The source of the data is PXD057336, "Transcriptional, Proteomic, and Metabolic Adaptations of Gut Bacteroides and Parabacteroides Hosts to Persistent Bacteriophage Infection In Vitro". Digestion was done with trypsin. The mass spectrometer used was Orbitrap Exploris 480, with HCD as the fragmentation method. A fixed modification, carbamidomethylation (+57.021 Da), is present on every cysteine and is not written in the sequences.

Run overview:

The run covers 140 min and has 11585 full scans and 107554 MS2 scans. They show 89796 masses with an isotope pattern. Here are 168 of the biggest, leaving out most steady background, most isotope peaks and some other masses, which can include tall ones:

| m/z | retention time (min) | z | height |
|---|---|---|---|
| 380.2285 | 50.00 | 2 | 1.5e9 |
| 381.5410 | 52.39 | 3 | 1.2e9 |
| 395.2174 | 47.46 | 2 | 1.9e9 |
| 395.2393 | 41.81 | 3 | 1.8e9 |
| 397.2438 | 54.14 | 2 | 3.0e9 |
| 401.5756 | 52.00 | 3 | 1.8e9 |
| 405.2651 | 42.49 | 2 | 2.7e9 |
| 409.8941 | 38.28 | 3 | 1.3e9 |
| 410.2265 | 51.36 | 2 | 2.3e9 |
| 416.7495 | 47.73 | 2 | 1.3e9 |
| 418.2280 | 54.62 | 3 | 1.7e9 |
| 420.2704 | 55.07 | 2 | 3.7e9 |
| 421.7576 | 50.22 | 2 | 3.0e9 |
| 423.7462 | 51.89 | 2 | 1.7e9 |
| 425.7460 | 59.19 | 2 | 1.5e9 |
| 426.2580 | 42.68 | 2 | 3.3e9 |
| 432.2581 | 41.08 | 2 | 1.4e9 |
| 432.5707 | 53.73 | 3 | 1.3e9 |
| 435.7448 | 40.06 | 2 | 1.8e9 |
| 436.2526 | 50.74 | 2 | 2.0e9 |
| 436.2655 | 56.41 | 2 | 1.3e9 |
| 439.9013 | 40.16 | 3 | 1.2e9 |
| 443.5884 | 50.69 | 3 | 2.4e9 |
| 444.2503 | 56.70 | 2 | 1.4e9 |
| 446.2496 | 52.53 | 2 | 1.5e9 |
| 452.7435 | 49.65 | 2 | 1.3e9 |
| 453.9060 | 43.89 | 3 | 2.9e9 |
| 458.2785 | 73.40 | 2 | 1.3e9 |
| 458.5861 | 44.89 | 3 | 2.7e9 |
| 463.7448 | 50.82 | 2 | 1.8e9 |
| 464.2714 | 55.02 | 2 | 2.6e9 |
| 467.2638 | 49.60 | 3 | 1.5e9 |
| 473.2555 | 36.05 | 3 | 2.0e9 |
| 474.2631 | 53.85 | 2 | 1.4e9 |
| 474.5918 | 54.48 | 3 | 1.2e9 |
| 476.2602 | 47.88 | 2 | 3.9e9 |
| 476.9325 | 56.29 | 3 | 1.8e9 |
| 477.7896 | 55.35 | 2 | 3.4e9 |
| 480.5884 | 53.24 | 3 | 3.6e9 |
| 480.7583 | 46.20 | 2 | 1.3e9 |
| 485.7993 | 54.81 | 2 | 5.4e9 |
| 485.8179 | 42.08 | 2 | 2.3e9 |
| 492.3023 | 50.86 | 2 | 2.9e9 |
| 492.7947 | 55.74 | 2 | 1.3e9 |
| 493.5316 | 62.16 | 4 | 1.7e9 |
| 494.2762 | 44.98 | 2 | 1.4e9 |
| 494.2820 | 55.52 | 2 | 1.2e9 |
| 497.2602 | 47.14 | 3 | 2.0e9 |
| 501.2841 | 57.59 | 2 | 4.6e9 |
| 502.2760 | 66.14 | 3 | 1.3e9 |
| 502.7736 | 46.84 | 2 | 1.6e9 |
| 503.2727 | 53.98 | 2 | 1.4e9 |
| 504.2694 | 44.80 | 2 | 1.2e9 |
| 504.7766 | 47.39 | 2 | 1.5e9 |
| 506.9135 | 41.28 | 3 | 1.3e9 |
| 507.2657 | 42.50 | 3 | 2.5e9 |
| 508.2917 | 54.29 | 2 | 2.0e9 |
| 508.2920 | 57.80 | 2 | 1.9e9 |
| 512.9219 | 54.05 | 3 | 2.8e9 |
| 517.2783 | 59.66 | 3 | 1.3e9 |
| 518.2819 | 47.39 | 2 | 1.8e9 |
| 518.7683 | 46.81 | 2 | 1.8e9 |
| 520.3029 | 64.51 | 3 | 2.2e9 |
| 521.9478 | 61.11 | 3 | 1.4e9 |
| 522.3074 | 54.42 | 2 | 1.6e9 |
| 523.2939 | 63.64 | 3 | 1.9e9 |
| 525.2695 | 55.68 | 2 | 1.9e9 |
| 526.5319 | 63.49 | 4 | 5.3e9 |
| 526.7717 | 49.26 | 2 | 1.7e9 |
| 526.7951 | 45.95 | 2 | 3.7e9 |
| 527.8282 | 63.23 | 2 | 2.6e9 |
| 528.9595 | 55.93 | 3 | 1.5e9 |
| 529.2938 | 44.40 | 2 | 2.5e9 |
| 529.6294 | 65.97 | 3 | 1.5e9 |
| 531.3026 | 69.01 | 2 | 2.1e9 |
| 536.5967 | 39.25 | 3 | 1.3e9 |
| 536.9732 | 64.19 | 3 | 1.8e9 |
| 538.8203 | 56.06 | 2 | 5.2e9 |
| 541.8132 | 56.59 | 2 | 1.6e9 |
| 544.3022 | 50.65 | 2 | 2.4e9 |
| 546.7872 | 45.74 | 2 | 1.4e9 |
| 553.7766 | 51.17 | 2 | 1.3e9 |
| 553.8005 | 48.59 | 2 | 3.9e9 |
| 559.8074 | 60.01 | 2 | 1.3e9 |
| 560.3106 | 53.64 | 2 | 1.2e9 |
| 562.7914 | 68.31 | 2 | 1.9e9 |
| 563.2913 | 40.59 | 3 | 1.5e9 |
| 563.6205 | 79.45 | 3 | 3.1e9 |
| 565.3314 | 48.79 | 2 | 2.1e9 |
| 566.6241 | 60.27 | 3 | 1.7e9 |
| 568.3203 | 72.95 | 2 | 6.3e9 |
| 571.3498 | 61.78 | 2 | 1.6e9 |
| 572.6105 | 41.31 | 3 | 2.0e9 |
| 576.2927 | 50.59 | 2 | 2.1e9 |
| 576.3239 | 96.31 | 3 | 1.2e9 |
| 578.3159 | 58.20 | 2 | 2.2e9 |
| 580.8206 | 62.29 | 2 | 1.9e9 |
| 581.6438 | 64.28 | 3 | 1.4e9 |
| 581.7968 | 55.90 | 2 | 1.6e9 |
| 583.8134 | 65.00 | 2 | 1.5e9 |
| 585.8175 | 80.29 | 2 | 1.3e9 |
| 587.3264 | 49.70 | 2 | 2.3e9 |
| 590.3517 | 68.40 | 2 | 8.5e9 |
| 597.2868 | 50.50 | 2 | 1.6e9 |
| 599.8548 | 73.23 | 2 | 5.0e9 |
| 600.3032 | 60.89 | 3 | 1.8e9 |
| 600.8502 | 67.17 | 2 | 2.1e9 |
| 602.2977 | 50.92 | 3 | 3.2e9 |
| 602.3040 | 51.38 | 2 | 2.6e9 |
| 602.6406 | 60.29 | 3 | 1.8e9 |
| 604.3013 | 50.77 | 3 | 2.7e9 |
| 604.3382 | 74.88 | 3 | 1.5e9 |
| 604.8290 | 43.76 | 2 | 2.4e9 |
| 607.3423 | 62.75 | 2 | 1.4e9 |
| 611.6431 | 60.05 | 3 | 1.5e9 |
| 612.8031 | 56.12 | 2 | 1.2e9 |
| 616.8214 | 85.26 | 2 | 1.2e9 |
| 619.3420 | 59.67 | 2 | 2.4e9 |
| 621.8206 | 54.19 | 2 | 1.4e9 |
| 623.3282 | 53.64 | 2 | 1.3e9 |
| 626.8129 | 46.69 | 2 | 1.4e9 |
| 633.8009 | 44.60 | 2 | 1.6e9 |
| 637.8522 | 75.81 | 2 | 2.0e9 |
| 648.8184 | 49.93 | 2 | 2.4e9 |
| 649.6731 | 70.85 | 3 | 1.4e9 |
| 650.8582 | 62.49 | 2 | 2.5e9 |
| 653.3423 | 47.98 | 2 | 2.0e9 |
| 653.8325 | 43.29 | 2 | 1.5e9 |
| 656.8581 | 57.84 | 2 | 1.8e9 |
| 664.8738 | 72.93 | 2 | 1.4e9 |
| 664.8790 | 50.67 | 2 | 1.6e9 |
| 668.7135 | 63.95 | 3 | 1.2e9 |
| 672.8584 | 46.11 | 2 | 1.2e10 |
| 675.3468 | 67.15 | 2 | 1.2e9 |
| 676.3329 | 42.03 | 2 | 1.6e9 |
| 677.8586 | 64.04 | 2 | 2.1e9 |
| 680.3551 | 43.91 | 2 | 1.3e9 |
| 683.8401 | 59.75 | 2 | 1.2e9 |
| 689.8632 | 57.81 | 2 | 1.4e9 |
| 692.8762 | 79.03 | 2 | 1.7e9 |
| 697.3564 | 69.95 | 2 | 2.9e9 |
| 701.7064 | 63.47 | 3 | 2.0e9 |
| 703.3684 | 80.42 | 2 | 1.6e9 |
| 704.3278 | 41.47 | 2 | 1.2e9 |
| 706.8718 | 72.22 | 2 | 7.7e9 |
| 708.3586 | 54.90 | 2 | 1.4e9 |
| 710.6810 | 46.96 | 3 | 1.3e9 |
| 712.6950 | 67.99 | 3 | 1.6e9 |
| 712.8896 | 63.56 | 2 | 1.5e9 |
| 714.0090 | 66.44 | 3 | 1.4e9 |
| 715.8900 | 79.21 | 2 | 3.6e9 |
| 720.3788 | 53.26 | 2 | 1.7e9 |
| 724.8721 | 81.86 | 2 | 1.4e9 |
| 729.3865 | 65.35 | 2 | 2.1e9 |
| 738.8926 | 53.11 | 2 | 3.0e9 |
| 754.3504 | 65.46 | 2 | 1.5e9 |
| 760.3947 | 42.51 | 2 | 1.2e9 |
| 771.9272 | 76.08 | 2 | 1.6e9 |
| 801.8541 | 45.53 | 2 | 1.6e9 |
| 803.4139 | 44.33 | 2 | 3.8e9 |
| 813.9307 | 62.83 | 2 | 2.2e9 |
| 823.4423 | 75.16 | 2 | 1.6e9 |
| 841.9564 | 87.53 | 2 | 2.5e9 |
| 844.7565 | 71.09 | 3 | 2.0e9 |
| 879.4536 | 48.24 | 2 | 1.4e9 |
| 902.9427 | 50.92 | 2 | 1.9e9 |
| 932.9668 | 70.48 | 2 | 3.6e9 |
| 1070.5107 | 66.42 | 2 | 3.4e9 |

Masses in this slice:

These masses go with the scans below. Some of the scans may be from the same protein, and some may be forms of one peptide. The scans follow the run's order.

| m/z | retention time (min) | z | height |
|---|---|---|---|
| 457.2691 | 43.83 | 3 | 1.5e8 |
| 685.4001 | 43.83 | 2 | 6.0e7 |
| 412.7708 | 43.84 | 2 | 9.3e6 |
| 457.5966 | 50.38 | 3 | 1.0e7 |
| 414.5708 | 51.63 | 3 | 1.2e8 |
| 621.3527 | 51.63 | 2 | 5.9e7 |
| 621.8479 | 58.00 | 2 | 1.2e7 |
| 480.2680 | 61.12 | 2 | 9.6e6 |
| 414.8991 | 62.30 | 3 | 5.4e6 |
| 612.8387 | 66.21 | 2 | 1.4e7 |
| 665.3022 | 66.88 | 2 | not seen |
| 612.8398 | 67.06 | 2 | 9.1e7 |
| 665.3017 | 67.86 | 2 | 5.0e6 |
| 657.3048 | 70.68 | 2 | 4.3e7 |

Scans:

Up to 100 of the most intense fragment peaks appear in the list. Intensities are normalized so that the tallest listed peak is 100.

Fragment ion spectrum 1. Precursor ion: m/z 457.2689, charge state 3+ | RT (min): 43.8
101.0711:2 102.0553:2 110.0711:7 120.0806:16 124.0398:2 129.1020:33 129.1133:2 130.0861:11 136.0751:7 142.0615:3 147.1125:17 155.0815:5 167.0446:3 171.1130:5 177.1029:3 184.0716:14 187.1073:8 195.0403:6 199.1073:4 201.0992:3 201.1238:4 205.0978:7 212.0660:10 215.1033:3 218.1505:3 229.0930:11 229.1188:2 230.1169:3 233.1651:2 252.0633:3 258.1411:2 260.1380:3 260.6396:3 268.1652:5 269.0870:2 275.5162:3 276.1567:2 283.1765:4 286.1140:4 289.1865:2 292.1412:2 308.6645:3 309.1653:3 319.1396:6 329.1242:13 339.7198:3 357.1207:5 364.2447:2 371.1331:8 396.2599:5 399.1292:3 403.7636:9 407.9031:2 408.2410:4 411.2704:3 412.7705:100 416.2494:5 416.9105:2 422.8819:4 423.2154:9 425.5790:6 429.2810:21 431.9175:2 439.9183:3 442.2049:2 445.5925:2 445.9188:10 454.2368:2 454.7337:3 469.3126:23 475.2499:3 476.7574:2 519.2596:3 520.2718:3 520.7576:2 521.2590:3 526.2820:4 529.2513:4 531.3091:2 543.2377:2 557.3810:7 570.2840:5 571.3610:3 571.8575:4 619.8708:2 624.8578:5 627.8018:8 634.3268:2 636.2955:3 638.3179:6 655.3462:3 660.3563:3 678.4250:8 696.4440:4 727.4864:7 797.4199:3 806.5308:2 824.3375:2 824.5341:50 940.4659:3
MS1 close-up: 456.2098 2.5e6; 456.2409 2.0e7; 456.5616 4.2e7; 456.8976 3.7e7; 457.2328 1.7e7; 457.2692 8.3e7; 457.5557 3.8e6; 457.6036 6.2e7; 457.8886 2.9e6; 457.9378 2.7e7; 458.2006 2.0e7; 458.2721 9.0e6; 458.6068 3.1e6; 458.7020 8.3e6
Putative peptide: NNGFIPGIKPGKK
Certainty: 99%
Source protein: Protein translocase subunit SecY (secY, A0A6N2RD64, Bacteroides intestinalis)
Labelled peaks: immonium F 120.0806, y1-H2O 129.1020, y1-NH3 130.0861, y1 147.1125, int. PG 155.0815, int. GI 171.1130, int. GF-CO 177.1029, a2 201.0992, int. GF 205.0978, b2-NH3 212.0660, b2 229.0930, int. IPG 268.1652, b3-NH3 269.0870, int. KPG 283.1765, b3 286.1140, int. NGF 319.1396, y7²⁺ 364.2447, int. PGIK 396.2599, y4-H2O 411.2704, y8²⁺ 412.7705, y4 429.2810, y9²⁺ 469.3126, y5 557.3810, y11²⁺ 571.3610, y11²⁺ M+1 571.8575, y12-NH3²⁺ 619.8708, y7 727.4864, y8 824.5341
Probably mixed in: IDVDQHEELAAK (3+, m/z 456.56): y2 218.1505, b2 229.1188, y3 289.1865, y5 531.3091, y6 660.3563, y7 797.4199

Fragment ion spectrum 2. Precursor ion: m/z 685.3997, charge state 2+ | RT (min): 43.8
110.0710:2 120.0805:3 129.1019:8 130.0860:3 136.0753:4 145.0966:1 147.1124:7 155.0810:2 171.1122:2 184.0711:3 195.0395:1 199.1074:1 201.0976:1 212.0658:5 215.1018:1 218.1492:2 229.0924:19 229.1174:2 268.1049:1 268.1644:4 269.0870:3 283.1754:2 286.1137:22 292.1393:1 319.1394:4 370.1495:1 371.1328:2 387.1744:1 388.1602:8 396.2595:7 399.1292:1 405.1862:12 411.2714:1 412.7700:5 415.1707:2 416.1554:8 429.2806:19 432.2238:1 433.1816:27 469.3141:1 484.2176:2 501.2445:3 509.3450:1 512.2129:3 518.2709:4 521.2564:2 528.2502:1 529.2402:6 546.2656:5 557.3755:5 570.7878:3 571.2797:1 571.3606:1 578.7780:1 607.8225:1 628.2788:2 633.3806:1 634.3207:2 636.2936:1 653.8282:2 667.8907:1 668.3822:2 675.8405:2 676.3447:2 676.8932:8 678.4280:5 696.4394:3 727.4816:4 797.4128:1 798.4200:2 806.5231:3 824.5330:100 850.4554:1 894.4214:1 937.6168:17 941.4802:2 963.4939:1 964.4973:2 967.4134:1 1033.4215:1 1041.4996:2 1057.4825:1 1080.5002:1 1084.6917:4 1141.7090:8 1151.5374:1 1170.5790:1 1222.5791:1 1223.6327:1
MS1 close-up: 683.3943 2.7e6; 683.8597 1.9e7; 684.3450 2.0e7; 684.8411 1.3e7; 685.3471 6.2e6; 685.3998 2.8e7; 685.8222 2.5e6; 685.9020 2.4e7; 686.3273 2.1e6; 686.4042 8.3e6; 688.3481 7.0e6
The same neutral mass as scan 1, in a different charge state and at about the same time. Recurring here: scan 1's y1, y4, y5, y7, y8, y8²⁺, y9²⁺ and y11²⁺.
Putative peptide: NNGFIPGIKPGKK
Certainty: 99%
Source protein: Protein translocase subunit SecY (secY, A0A6N2RD64, Bacteroides intestinalis)
Labelled peaks: immonium F 120.0805, y1-H2O 129.1019, y1-NH3 130.0860, y1 147.1124, int. PG 155.0810, int. GI 171.1122, a2 201.0976, b2-NH3 212.0658, b2 229.0924, b3-H2O 268.1049, int. IPG 268.1644, b3-NH3 269.0870, int. KPG 283.1754, b3 286.1137, int. NGF 319.1394, int. PGIK 396.2595, a4 405.1862, y4-H2O 411.2714, y8²⁺ 412.7700, b4-H2O 415.1707, b4-NH3 416.1554, y4 429.2806, int. NGFI 432.2238, b4 433.1816, y9²⁺ 469.3141, a5 518.2709, b5-H2O 528.2502, b5-NH3 529.2402, b5 546.2656, y5 557.3755, y11²⁺ 571.3606, y7 727.4816, y8 824.5330, y9 937.6168, y10 1084.6917, y11 1141.7090

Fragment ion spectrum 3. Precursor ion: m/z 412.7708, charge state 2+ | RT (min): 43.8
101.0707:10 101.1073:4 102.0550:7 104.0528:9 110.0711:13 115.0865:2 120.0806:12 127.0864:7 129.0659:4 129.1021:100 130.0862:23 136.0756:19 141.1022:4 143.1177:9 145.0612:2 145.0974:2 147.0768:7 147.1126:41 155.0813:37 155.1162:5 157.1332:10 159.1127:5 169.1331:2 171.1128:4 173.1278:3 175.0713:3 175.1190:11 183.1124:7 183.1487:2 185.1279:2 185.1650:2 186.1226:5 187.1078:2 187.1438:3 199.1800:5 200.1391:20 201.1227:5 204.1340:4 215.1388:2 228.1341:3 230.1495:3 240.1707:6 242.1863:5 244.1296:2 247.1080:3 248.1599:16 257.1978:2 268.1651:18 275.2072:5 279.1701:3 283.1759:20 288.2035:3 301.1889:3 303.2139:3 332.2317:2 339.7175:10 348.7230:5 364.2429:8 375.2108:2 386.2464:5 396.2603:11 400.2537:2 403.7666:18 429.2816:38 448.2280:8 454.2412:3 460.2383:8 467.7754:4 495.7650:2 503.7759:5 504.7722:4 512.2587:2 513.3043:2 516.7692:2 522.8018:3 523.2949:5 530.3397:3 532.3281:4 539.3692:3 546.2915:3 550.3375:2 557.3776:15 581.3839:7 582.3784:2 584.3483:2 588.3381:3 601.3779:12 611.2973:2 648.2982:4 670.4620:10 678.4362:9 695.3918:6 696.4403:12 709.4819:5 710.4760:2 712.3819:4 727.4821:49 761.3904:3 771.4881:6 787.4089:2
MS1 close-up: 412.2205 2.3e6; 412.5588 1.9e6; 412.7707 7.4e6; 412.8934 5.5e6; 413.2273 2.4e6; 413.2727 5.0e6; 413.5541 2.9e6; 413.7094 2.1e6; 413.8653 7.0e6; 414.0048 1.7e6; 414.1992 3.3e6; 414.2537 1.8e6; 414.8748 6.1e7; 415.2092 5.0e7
Relative to scan 2, the neutral mass is about 545.26 Da lighter. The two peak together, so the shorter may have broken off the longer in the ion source. Recurring here: that scan's y1, y4, y5 and y7.
Putative peptide: PGIKPGKK
Certainty: 99%
Source protein: Protein translocase subunit SecY (secY, A0A6N2RD64, Bacteroides intestinalis)
Labelled peaks: immonium K 101.1073, a2 127.0864, y1-H2O 129.1021, y1-NH3 130.0862, y1 147.1126, b2 155.0813, a3 240.1707, y2-H2O 257.1978, b3 268.1651, y2 275.2072, int. KPG 283.1759, y3 332.2317, b7²⁺ 339.7175, y7²⁺ 364.2429, b4 396.2603, prec-H2O²⁺ 403.7666, y4 429.2816, b6-H2O 532.3281, b6 550.3375, y5 557.3776, y6 670.4620, b7 678.4362, y7 727.4821

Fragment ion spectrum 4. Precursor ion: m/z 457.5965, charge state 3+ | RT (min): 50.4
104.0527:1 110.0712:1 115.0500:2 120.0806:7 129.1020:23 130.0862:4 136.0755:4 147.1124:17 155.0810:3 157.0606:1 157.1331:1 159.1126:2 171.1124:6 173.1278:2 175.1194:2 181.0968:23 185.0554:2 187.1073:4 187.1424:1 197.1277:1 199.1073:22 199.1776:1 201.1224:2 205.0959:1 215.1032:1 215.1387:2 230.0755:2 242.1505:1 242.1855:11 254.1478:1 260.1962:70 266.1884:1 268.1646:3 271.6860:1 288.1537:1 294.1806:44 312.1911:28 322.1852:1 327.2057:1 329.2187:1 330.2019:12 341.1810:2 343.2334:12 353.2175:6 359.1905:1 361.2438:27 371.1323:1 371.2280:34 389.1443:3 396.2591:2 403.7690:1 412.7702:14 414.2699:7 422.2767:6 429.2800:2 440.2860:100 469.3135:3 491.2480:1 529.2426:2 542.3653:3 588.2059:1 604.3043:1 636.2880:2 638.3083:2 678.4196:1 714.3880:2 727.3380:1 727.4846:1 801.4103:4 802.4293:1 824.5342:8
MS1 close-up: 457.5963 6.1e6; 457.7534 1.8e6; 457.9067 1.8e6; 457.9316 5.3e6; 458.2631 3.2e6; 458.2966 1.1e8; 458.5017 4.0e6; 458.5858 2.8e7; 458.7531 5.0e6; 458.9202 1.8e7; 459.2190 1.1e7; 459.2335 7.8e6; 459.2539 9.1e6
Against scan 1, the neutral mass is about 0.98 Da heavier. The peaks in common include that scan's y1, y4, y7, y8, y8²⁺ and y9²⁺. Shifted by that mass: scan 1's b2 to 230.0755.
Putative peptide: NN(deam)GFIPGIKPGKK
Certainty: 60%
Close rivals: N(deam)NGFIPGIKPGKK (10%); something unlisted (30%)
Same sequence; the site is what is uncertain.
Source protein: Protein translocase subunit SecY (secY, A0A6N2RD64, Bacteroides intestinalis), if the peptide is right
Labelled peaks (first sequence): immonium F 120.0806, y1-H2O 129.1020, y1-NH3 130.0862, y1 147.1124, b2 230.0755, y8²⁺ 412.7702, y4 429.2800, y9²⁺ 469.3135, b5-H2O 529.2426, y7 727.4846, y8 824.5342

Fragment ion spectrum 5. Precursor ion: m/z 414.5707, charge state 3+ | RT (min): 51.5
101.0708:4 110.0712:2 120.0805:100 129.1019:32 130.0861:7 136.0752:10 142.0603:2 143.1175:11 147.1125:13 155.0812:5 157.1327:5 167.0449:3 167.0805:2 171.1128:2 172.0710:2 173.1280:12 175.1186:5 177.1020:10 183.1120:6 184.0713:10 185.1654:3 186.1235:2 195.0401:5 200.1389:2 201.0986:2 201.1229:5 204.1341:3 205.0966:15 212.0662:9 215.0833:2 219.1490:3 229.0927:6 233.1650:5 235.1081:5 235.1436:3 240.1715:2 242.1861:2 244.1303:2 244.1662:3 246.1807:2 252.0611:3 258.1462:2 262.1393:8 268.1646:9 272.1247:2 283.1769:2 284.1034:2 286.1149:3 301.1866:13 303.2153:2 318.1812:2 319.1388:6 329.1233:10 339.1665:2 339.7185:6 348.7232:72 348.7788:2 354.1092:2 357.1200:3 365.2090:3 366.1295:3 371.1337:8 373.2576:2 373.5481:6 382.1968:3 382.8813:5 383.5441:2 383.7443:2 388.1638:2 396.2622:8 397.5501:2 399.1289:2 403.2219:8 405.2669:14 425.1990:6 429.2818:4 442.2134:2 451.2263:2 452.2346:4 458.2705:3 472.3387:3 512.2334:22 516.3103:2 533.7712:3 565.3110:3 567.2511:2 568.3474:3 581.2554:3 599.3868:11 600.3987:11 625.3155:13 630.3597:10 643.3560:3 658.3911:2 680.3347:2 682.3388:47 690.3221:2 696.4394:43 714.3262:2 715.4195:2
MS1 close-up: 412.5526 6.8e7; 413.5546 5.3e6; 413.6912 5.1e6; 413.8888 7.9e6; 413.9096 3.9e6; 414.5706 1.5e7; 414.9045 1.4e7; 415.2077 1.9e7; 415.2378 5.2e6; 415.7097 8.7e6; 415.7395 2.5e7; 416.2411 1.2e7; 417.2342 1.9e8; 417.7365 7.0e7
Compared with scan 2, this peptide measures about 128.09 Da lighter. Recurring here: that scan's b2, b3 and y1. Shifted by that mass, divided by the ion's charge: scan 2's y4 to 301.1866 (y3 here), y5 to 429.2818 (y4 here), y7 to 599.3868 (y6 here), y8 to 696.4394 (y7 here), y8²⁺ to 348.7232 (y7²⁺ here).
Putative peptide: NNGFIPGIKPGK
Certainty: 99%
Source protein: Protein translocase subunit SecY (secY, A0A6N2RD64, Bacteroides intestinalis)
Labelled peaks: immonium F 120.0805, y1-H2O 129.1019, y1-NH3 130.0861, int. GI-CO 143.1175, y1 147.1125, int. PG 155.0812, int. GI 171.1128, int. NG 172.0710, int. GF-CO 177.1020, y2-H2O 186.1235, a2 201.0986, y2 204.1341, int. GF 205.0966, b2-NH3 212.0662, b2 229.0927, int. IK 242.1861, int. IPG 268.1646, y3-H2O 283.1769, b3 286.1149, y3 301.1866, int. GFI 318.1812, int. NGF 319.1388, y7²⁺ 348.7232, int. PGIK 396.2622, y8²⁺ 405.2669, y4 429.2818, y6 599.3868, y7 696.4394

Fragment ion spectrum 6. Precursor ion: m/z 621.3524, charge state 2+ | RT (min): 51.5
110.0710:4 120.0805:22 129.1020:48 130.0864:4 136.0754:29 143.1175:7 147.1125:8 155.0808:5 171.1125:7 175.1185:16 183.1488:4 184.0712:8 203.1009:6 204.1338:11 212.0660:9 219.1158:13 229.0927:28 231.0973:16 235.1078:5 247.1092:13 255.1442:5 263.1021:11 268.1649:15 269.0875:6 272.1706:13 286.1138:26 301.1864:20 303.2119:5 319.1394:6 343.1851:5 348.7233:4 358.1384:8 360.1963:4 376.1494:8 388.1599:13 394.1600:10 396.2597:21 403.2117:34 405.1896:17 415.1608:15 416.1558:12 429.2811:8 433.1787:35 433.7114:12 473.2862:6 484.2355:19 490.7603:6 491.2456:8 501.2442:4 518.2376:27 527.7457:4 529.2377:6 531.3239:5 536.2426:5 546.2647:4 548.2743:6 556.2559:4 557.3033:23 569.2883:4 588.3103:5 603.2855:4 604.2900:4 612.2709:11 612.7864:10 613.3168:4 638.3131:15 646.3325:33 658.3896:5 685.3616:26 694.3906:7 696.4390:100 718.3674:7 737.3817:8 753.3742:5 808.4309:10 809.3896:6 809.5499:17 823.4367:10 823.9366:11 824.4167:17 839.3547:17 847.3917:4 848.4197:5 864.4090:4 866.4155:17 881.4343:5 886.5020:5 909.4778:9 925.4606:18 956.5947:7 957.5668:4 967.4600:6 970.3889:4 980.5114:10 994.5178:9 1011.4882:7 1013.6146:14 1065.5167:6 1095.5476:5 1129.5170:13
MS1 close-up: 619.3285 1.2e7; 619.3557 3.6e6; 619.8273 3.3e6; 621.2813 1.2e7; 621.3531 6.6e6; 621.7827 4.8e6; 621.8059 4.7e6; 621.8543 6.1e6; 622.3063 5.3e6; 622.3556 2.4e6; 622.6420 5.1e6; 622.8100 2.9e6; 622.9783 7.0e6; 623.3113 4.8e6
Same neutral mass as scan 5, at another charge and at about the same time. Shared peaks include that scan's b2, b3, y1, y2, y3, y4, y7 and y7²⁺.
Putative peptide: NNGFIPGIKPGK
Certainty: 99%
Source protein: Protein translocase subunit SecY (secY, A0A6N2RD64, Bacteroides intestinalis)
Labelled peaks: immonium F 120.0805, y1-H2O 129.1020, y1-NH3 130.0864, y1 147.1125, y2 204.1338, b2-NH3 212.0660, b2 229.0927, int. IPG 268.1649, b3-NH3 269.0875, b3 286.1138, y3 301.1864, int. NGF 319.1394, y7²⁺ 348.7233, int. PGIK 396.2597, a4 405.1896, b4-NH3 416.1558, y4 429.2811, b4 433.1787, b5-NH3 529.2377, b5 546.2647, y7 696.4390, y9 956.5947, y10 1013.6146
Probably mixed in: IGM(ox)TSVFSAEGK (2+, m/z 621.81): b2 171.1125, y5 491.2456, y6 638.3131, y7 737.3817, y8 824.4167, y9 925.4606, y11 1129.5170

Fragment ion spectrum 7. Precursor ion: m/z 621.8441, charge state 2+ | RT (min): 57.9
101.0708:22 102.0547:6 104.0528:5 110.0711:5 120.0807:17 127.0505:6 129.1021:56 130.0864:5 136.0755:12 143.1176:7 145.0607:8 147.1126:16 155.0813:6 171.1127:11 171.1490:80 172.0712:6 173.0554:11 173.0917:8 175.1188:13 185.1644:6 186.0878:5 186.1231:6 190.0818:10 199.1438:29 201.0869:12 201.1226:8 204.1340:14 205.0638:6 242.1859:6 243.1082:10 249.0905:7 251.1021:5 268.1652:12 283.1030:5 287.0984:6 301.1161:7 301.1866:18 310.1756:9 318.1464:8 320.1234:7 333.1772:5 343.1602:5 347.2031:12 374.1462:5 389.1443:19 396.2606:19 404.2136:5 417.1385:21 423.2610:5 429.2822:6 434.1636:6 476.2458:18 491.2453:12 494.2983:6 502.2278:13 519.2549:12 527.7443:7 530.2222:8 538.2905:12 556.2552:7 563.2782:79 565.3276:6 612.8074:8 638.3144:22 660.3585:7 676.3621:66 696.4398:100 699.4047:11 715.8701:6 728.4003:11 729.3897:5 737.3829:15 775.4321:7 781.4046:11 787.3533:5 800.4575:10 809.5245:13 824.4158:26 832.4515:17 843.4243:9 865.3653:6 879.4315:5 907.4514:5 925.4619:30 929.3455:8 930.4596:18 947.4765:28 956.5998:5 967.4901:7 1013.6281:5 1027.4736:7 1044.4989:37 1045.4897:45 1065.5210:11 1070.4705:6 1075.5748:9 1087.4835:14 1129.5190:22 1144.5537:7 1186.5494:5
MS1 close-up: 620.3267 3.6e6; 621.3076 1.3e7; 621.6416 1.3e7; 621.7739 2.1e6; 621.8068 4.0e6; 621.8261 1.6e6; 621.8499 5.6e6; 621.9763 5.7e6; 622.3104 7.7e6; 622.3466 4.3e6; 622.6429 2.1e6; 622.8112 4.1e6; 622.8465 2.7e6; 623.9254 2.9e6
Relative to scan 5, this peptide measures about 0.98 Da heavier. Shared peaks include that scan's y1, y2, y3, y4 and y7. Shifted by that mass: scan 5's b3 to 287.0984.
Putative peptide: NN(deam)GFIPGIKPGK
Certainty: 98%
Source protein: Protein translocase subunit SecY (secY, A0A6N2RD64, Bacteroides intestinalis)
Labelled peaks: immonium F 120.0807, y1-H2O 129.1021, y1-NH3 130.0864, y1 147.1126, y2-H2O 186.1231, y2 204.1340, b3 287.0984, y3 301.1866, b4-NH3 417.1385, y4 429.2822, b4 434.1636, b5-NH3 530.2222, y7 696.4398, y8 809.5245, y9 956.5998

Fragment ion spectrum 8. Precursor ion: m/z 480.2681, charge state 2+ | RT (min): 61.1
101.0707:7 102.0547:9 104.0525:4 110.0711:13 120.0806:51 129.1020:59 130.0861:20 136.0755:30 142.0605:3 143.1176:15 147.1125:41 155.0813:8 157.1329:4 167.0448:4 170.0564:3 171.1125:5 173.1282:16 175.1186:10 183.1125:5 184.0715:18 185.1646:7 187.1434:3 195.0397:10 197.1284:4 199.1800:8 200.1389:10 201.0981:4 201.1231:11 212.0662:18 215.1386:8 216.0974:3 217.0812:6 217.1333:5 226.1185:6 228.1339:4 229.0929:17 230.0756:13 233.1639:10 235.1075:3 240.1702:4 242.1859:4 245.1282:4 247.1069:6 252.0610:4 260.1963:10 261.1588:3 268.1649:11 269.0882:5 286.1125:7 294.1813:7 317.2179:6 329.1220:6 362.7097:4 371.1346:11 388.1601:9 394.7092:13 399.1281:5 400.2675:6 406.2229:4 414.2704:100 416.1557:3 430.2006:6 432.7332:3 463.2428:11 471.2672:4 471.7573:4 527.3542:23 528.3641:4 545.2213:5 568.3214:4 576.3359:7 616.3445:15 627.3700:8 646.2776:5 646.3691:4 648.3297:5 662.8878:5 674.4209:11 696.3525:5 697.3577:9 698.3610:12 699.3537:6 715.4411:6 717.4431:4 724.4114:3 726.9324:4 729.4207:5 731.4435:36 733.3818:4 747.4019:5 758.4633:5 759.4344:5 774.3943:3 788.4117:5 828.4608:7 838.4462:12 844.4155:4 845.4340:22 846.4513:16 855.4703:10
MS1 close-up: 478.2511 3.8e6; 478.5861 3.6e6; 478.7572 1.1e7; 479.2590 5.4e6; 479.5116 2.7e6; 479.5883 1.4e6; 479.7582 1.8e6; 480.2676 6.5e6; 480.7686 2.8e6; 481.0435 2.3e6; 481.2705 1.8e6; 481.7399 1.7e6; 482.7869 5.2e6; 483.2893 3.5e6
Compared with scan 6, the neutral mass is about 282.17 Da lighter. The peaks in common include scan 6's b2, b3 and y1. Moved by the same mass: scan 6's y7 to 414.2704 (y4 here), y9 to 674.4209 (y6 here), y10 to 731.4435 (y7 here).
Putative peptide: NNGFIPGIK
Certainty: 99%
Source protein: Protein translocase subunit SecY (secY, A0A6N2RD64, Bacteroides intestinalis)
Labelled peaks: immonium F 120.0806, y1-H2O 129.1020, y1-NH3 130.0861, y1 147.1125, a2 201.0981, b2-NH3 212.0662, b2 229.0929, y2-H2O 242.1859, y2 260.1963, int. IPG 268.1649, b3-NH3 269.0882, b3 286.1125, y3 317.2179, y4 414.2704, b4-NH3 416.1557, prec-H2O²⁺ 471.2672, prec-NH3²⁺ 471.7573, y5 527.3542, y6 674.4209, y7 731.4435, y8-NH3 828.4608

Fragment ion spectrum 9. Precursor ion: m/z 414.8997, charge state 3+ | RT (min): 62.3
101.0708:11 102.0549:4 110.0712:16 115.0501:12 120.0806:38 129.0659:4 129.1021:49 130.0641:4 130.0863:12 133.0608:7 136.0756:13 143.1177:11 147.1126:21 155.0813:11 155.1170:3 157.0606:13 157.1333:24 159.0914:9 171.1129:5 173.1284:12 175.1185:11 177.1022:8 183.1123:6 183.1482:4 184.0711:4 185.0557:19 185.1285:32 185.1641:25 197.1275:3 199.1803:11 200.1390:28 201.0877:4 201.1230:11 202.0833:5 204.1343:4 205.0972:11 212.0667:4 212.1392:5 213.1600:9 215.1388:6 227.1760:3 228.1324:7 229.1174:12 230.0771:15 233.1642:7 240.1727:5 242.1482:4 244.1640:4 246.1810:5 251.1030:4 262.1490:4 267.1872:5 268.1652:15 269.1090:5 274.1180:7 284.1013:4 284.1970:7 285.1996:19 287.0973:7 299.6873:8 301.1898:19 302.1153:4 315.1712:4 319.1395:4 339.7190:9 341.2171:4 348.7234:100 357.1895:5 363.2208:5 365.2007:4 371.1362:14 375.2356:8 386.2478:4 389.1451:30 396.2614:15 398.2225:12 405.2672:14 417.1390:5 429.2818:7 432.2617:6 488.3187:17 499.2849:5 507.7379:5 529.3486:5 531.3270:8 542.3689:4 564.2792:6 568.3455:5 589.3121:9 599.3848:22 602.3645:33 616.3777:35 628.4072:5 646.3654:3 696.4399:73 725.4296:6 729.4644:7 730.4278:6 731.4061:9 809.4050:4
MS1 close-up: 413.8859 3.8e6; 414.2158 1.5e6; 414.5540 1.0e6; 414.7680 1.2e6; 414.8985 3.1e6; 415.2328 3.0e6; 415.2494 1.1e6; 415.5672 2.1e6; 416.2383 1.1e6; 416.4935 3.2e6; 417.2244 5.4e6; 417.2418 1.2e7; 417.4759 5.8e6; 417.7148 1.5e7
Same neutral mass as scan 7, at another charge, but 4 min later. The peaks in common include that scan's b3, y1, y2, y3, y4 and y7.
Putative peptide: NN(deam)GFIPGIKPGK
Certainty: 90%
Close rivals: N(deam)NGFIPGIKPGK (10%)
Same sequence; the site is what is uncertain.
Source protein: Protein translocase subunit SecY (secY, A0A6N2RD64, Bacteroides intestinalis)
Labelled peaks (first sequence): immonium F 120.0806, y1-H2O 129.1021, y1-NH3 130.0863, y1 147.1126, a2 202.0833, y2 204.1343, b2-H2O 212.0667, b2 230.0771, int. IPG 268.1652, b3 287.0973, y3 301.1898, y7²⁺ 348.7234, int. PGIK 396.2614, y8²⁺ 405.2672, b4-NH3 417.1390, y4 429.2818, y5 542.3689, y6 599.3848, y7 696.4399

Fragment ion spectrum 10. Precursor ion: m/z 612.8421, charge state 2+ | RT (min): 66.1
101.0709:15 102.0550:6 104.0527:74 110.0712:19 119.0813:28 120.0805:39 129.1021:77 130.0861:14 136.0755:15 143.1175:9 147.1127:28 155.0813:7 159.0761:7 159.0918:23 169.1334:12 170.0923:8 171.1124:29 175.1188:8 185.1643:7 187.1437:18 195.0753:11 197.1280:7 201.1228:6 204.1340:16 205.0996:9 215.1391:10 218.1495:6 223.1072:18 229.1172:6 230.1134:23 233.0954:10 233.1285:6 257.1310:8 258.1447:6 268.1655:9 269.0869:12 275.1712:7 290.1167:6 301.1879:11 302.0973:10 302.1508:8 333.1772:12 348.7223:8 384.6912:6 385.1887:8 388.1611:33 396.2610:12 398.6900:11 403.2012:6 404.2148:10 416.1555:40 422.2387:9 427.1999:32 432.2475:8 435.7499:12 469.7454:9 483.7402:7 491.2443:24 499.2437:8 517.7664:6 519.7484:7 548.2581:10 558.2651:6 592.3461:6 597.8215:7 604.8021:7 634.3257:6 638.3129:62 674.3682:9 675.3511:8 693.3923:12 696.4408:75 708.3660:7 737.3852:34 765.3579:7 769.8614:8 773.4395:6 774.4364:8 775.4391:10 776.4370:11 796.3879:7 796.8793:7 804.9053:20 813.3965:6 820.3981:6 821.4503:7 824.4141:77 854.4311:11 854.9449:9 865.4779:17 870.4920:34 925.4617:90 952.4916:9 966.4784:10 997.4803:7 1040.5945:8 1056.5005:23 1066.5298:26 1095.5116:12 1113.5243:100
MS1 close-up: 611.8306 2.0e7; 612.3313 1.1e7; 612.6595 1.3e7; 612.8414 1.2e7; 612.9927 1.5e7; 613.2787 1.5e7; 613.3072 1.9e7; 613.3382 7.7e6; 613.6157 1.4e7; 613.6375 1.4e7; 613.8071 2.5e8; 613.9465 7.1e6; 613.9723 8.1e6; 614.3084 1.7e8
Putative peptide: N(-nh3)NGFIPGIKPGK
Certainty: 20%
Close rivals: NN(-nh3)GFIPGIKPGK (20%); something unlisted (60%)
Same sequence; the site is what is uncertain.
Source protein: Protein translocase subunit SecY (secY, A0A6N2RD64, Bacteroides intestinalis), if the peptide is right
Labelled peaks (first sequence): immonium F 120.0805, y1-H2O 129.1021, y1-NH3 130.0861, y1 147.1127, y2 204.1340, b3 269.0869, y3 301.1879, y7²⁺ 348.7223, a4 388.1611, b4 416.1555, y7 696.4408, b8 796.3879

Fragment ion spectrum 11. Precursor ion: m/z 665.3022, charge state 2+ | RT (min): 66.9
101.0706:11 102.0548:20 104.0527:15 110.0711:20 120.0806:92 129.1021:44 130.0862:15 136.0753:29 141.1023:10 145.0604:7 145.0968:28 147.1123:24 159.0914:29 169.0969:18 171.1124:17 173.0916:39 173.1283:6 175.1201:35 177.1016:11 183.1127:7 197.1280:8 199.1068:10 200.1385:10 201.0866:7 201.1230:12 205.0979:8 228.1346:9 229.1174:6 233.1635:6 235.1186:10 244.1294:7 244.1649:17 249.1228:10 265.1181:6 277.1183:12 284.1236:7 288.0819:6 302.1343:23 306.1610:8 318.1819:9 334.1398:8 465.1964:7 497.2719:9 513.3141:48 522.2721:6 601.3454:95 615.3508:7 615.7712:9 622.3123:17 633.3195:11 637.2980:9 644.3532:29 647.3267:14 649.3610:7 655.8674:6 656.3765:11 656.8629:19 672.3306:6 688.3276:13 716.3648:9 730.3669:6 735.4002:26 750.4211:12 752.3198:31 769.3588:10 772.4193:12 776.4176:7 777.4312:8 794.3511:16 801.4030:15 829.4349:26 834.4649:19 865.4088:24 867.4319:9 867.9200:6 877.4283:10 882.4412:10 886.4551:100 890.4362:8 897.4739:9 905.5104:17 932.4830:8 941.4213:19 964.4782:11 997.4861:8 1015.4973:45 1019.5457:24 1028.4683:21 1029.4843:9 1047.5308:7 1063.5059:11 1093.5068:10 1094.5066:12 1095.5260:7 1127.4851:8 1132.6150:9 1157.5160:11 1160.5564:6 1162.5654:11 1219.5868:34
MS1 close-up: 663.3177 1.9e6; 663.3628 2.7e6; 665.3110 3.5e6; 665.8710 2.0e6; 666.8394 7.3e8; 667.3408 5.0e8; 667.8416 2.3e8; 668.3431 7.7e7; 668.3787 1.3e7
Putative peptide: TAEYIDDIM(ox)SR
Certainty: 99%
Source protein: Protein translocase subunit SecY (secY, A0A6N2RD64, Bacteroides intestinalis)
Labelled peaks: immonium E 102.0548, immonium M 104.0527, immonium Y 136.0753, a2 145.0968, b2 173.0916, y1 175.1201, b3-H2O 284.1236, b3 302.1343, b4 465.1964, y4 522.2721, y5 637.2980, y6-CH4SO 688.3276, y6 752.3198, y7 865.4088, y8-CH4SO 964.4782, y8 1028.4683, y9 1157.5160
Probably mixed in: TPLNAVISATTSR (2+, m/z 665.87): b2 199.1068, b5 497.2719, y6 622.3123, y7 735.4002, y8 834.4649, y9 905.5104, y10 1019.5457

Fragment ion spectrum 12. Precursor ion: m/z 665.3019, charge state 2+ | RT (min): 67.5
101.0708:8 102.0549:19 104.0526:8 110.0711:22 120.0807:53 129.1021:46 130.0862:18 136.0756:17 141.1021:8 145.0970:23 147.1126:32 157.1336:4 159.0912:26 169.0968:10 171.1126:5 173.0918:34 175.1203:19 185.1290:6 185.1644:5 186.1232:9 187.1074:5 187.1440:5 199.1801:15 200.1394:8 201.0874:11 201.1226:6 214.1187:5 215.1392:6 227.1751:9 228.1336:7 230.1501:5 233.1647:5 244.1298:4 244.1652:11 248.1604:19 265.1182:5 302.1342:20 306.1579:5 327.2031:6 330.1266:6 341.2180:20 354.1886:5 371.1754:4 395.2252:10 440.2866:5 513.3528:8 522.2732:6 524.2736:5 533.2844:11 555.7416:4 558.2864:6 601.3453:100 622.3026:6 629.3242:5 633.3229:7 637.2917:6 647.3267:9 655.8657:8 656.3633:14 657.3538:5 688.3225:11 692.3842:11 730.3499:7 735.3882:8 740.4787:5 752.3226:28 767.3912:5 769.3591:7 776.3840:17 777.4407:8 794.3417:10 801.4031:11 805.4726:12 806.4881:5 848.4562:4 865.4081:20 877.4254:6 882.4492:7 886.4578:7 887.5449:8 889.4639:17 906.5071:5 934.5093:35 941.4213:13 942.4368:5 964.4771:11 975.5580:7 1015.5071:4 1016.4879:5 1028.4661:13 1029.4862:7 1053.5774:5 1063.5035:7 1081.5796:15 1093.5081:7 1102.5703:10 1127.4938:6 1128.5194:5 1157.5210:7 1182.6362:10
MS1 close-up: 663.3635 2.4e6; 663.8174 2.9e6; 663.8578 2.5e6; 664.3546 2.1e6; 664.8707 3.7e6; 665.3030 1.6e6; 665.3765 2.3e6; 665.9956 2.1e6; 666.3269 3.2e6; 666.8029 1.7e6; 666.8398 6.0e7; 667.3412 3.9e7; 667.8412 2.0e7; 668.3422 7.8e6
The same precursor as scan 11. The peaks in common include scan 11's b3, y1, y4, y5, y6, y7, y8 and y9.
Putative peptide: TAEYIDDIM(ox)SR
Certainty: 99%
Source protein: Protein translocase subunit SecY (secY, A0A6N2RD64, Bacteroides intestinalis)
Labelled peaks: immonium E 102.0549, immonium M 104.0526, immonium Y 136.0756, a2 145.0970, b2 173.0918, y1 175.1203, b3 302.1342, y4 522.2732, y5 637.2917, y6-CH4SO 688.3225, y6 752.3226, y7 865.4081, y8-CH4SO 964.4771, y8 1028.4661, y9-CH4SO 1093.5081, y9 1157.5210

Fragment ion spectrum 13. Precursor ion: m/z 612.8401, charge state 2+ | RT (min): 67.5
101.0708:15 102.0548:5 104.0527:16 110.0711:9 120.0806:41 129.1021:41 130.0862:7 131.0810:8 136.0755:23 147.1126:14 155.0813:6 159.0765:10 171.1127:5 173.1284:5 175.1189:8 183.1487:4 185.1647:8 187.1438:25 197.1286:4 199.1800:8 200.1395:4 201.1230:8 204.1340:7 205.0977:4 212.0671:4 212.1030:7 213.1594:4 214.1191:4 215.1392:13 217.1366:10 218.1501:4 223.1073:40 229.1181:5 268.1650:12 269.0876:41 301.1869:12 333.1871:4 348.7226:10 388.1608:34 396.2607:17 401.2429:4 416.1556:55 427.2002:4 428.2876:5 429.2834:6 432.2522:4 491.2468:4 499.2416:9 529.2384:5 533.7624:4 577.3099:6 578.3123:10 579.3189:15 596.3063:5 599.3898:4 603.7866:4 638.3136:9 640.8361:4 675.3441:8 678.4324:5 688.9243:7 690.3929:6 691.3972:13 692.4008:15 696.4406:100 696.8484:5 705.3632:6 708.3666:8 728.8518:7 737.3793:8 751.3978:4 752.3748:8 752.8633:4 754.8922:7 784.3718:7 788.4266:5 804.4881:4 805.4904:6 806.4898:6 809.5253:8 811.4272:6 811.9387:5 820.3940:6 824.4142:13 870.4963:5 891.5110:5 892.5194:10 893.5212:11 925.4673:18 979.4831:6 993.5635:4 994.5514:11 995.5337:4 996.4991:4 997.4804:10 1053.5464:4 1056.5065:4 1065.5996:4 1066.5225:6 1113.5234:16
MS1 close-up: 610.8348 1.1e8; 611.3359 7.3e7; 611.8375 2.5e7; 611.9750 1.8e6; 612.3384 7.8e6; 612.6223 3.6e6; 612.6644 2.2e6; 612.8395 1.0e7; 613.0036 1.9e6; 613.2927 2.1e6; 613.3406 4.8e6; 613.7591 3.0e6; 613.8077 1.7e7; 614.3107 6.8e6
Putative peptide: N(-nh3)NGFIPGIKPGK
Certainty: 35%
Close rivals: NN(-nh3)GFIPGIKPGK (35%); something unlisted (30%)
Same sequence; the site is what is uncertain.
Source protein: Protein translocase subunit SecY (secY, A0A6N2RD64, Bacteroides intestinalis), if the peptide is right
Labelled peaks (first sequence): immonium F 120.0806, y1-H2O 129.1021, y1-NH3 130.0862, y1 147.1126, y2 204.1340, b2 212.0671, int. IPG 268.1650, b3 269.0876, y3 301.1869, y7²⁺ 348.7226, a4 388.1608, int. PGIK 396.2607, b4 416.1556, y4 429.2834, b5 529.2384, y6 599.3898, y7 696.4406, y8 809.5253

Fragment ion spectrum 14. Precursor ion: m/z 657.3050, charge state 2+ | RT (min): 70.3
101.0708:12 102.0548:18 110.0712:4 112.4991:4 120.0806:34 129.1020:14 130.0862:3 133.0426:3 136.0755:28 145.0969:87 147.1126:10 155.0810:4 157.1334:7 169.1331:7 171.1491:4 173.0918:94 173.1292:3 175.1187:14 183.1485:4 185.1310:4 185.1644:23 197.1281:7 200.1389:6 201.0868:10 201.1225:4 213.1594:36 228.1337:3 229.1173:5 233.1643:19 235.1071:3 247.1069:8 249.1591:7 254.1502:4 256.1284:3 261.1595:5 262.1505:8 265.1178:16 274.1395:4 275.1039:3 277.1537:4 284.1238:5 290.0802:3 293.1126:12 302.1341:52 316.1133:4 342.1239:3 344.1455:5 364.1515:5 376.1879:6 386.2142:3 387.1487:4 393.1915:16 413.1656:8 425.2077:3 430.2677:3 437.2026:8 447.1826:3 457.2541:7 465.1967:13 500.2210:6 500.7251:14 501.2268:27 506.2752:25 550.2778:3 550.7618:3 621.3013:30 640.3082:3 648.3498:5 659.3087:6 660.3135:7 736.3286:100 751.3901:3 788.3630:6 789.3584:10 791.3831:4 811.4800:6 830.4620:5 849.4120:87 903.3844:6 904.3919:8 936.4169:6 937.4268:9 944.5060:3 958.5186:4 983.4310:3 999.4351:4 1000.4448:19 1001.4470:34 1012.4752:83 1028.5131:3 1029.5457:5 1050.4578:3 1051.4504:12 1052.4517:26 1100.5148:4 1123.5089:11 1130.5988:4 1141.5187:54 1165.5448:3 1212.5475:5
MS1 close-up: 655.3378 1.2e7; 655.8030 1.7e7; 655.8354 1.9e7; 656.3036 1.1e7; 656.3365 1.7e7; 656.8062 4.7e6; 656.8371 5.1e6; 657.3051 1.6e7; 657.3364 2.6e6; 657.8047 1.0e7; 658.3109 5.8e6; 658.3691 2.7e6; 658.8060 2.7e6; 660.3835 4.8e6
Against scan 12, the neutral mass is about 15.99 Da lighter. The peaks in common include that scan's b2, b3 and y1. Shifted by that mass: that scan's y4 to 506.2752, y5 to 621.3013, y6 to 736.3286, y7 to 849.4120, y8 to 1012.4752.
Putative peptide: TAEYIDDIMSR
Certainty: 99%
Source protein: Protein translocase subunit SecY (secY, A0A6N2RD64, Bacteroides intestinalis)
Labelled peaks: immonium E 102.0548, immonium Y 136.0755, a2 145.0969, b2-H2O 155.0810, b2 173.0918, y1 175.1187, int. AE 201.0868, int. ID-CO 201.1225, int. ID 229.1173, int. YI-CO 249.1591, y2 262.1505, int. EY-CO 265.1178, a3 274.1395, int. EY-H2O 275.1039, int. YI 277.1537, b3-H2O 284.1238, int. EY 293.1126, b3 302.1341, int. IDD 344.1455, int. AEY 364.1515, y3 393.1915, y7²⁺ 425.2077, a4 437.2026, b4-H2O 447.1826, b4 465.1967, y4 506.2752, y5 621.3013, y6 736.3286, y7 849.4120, y8 1012.4752, b9 1052.4517, y9-H2O 1123.5089, y9 1141.5187, y10 1212.5475
Probably mixed in: FLDFESDAPNR (2+, m/z 655.80): b2 261.1595, b3 376.1879, y3 386.2142, y4 457.2541, y6 659.3087

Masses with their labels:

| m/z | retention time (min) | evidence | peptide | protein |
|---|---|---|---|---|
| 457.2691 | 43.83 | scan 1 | NNGFIPGIKPGKK | secY |
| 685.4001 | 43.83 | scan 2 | NNGFIPGIKPGKK | secY |
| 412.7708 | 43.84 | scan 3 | PGIKPGKK | secY |
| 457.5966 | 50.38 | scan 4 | NN(deam)GFIPGIKPGKK (uncertain) | secY, if the peptide is right |
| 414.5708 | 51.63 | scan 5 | NNGFIPGIKPGK | secY |
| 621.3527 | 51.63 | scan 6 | NNGFIPGIKPGK | secY |
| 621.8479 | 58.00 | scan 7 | NN(deam)GFIPGIKPGK | secY |
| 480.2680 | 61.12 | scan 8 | NNGFIPGIK | secY |
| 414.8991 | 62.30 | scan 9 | NN(deam)GFIPGIKPGK (site uncertain) | secY |
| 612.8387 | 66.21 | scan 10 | N(-nh3)NGFIPGIKPGK (only a guess) | secY, if the peptide is right |
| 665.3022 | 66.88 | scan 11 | TAEYIDDIM(ox)SR | secY |
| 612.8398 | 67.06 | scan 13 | N(-nh3)NGFIPGIKPGK (only a guess) | secY, if the peptide is right |
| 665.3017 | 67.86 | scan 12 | TAEYIDDIM(ox)SR | secY |
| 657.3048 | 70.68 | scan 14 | TAEYIDDIMSR | secY |

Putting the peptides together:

- Scans 1, 2, 3, 5, 6, 7, 8, 9, 11, 12 and 14: 5 peptides of Protein translocase subunit SecY (secY, A0A6N2RD64, Bacteroides intestinalis). These scans cover residues 345-368 of its 446 residues. Scans 4, 10 and 13 may belong here too.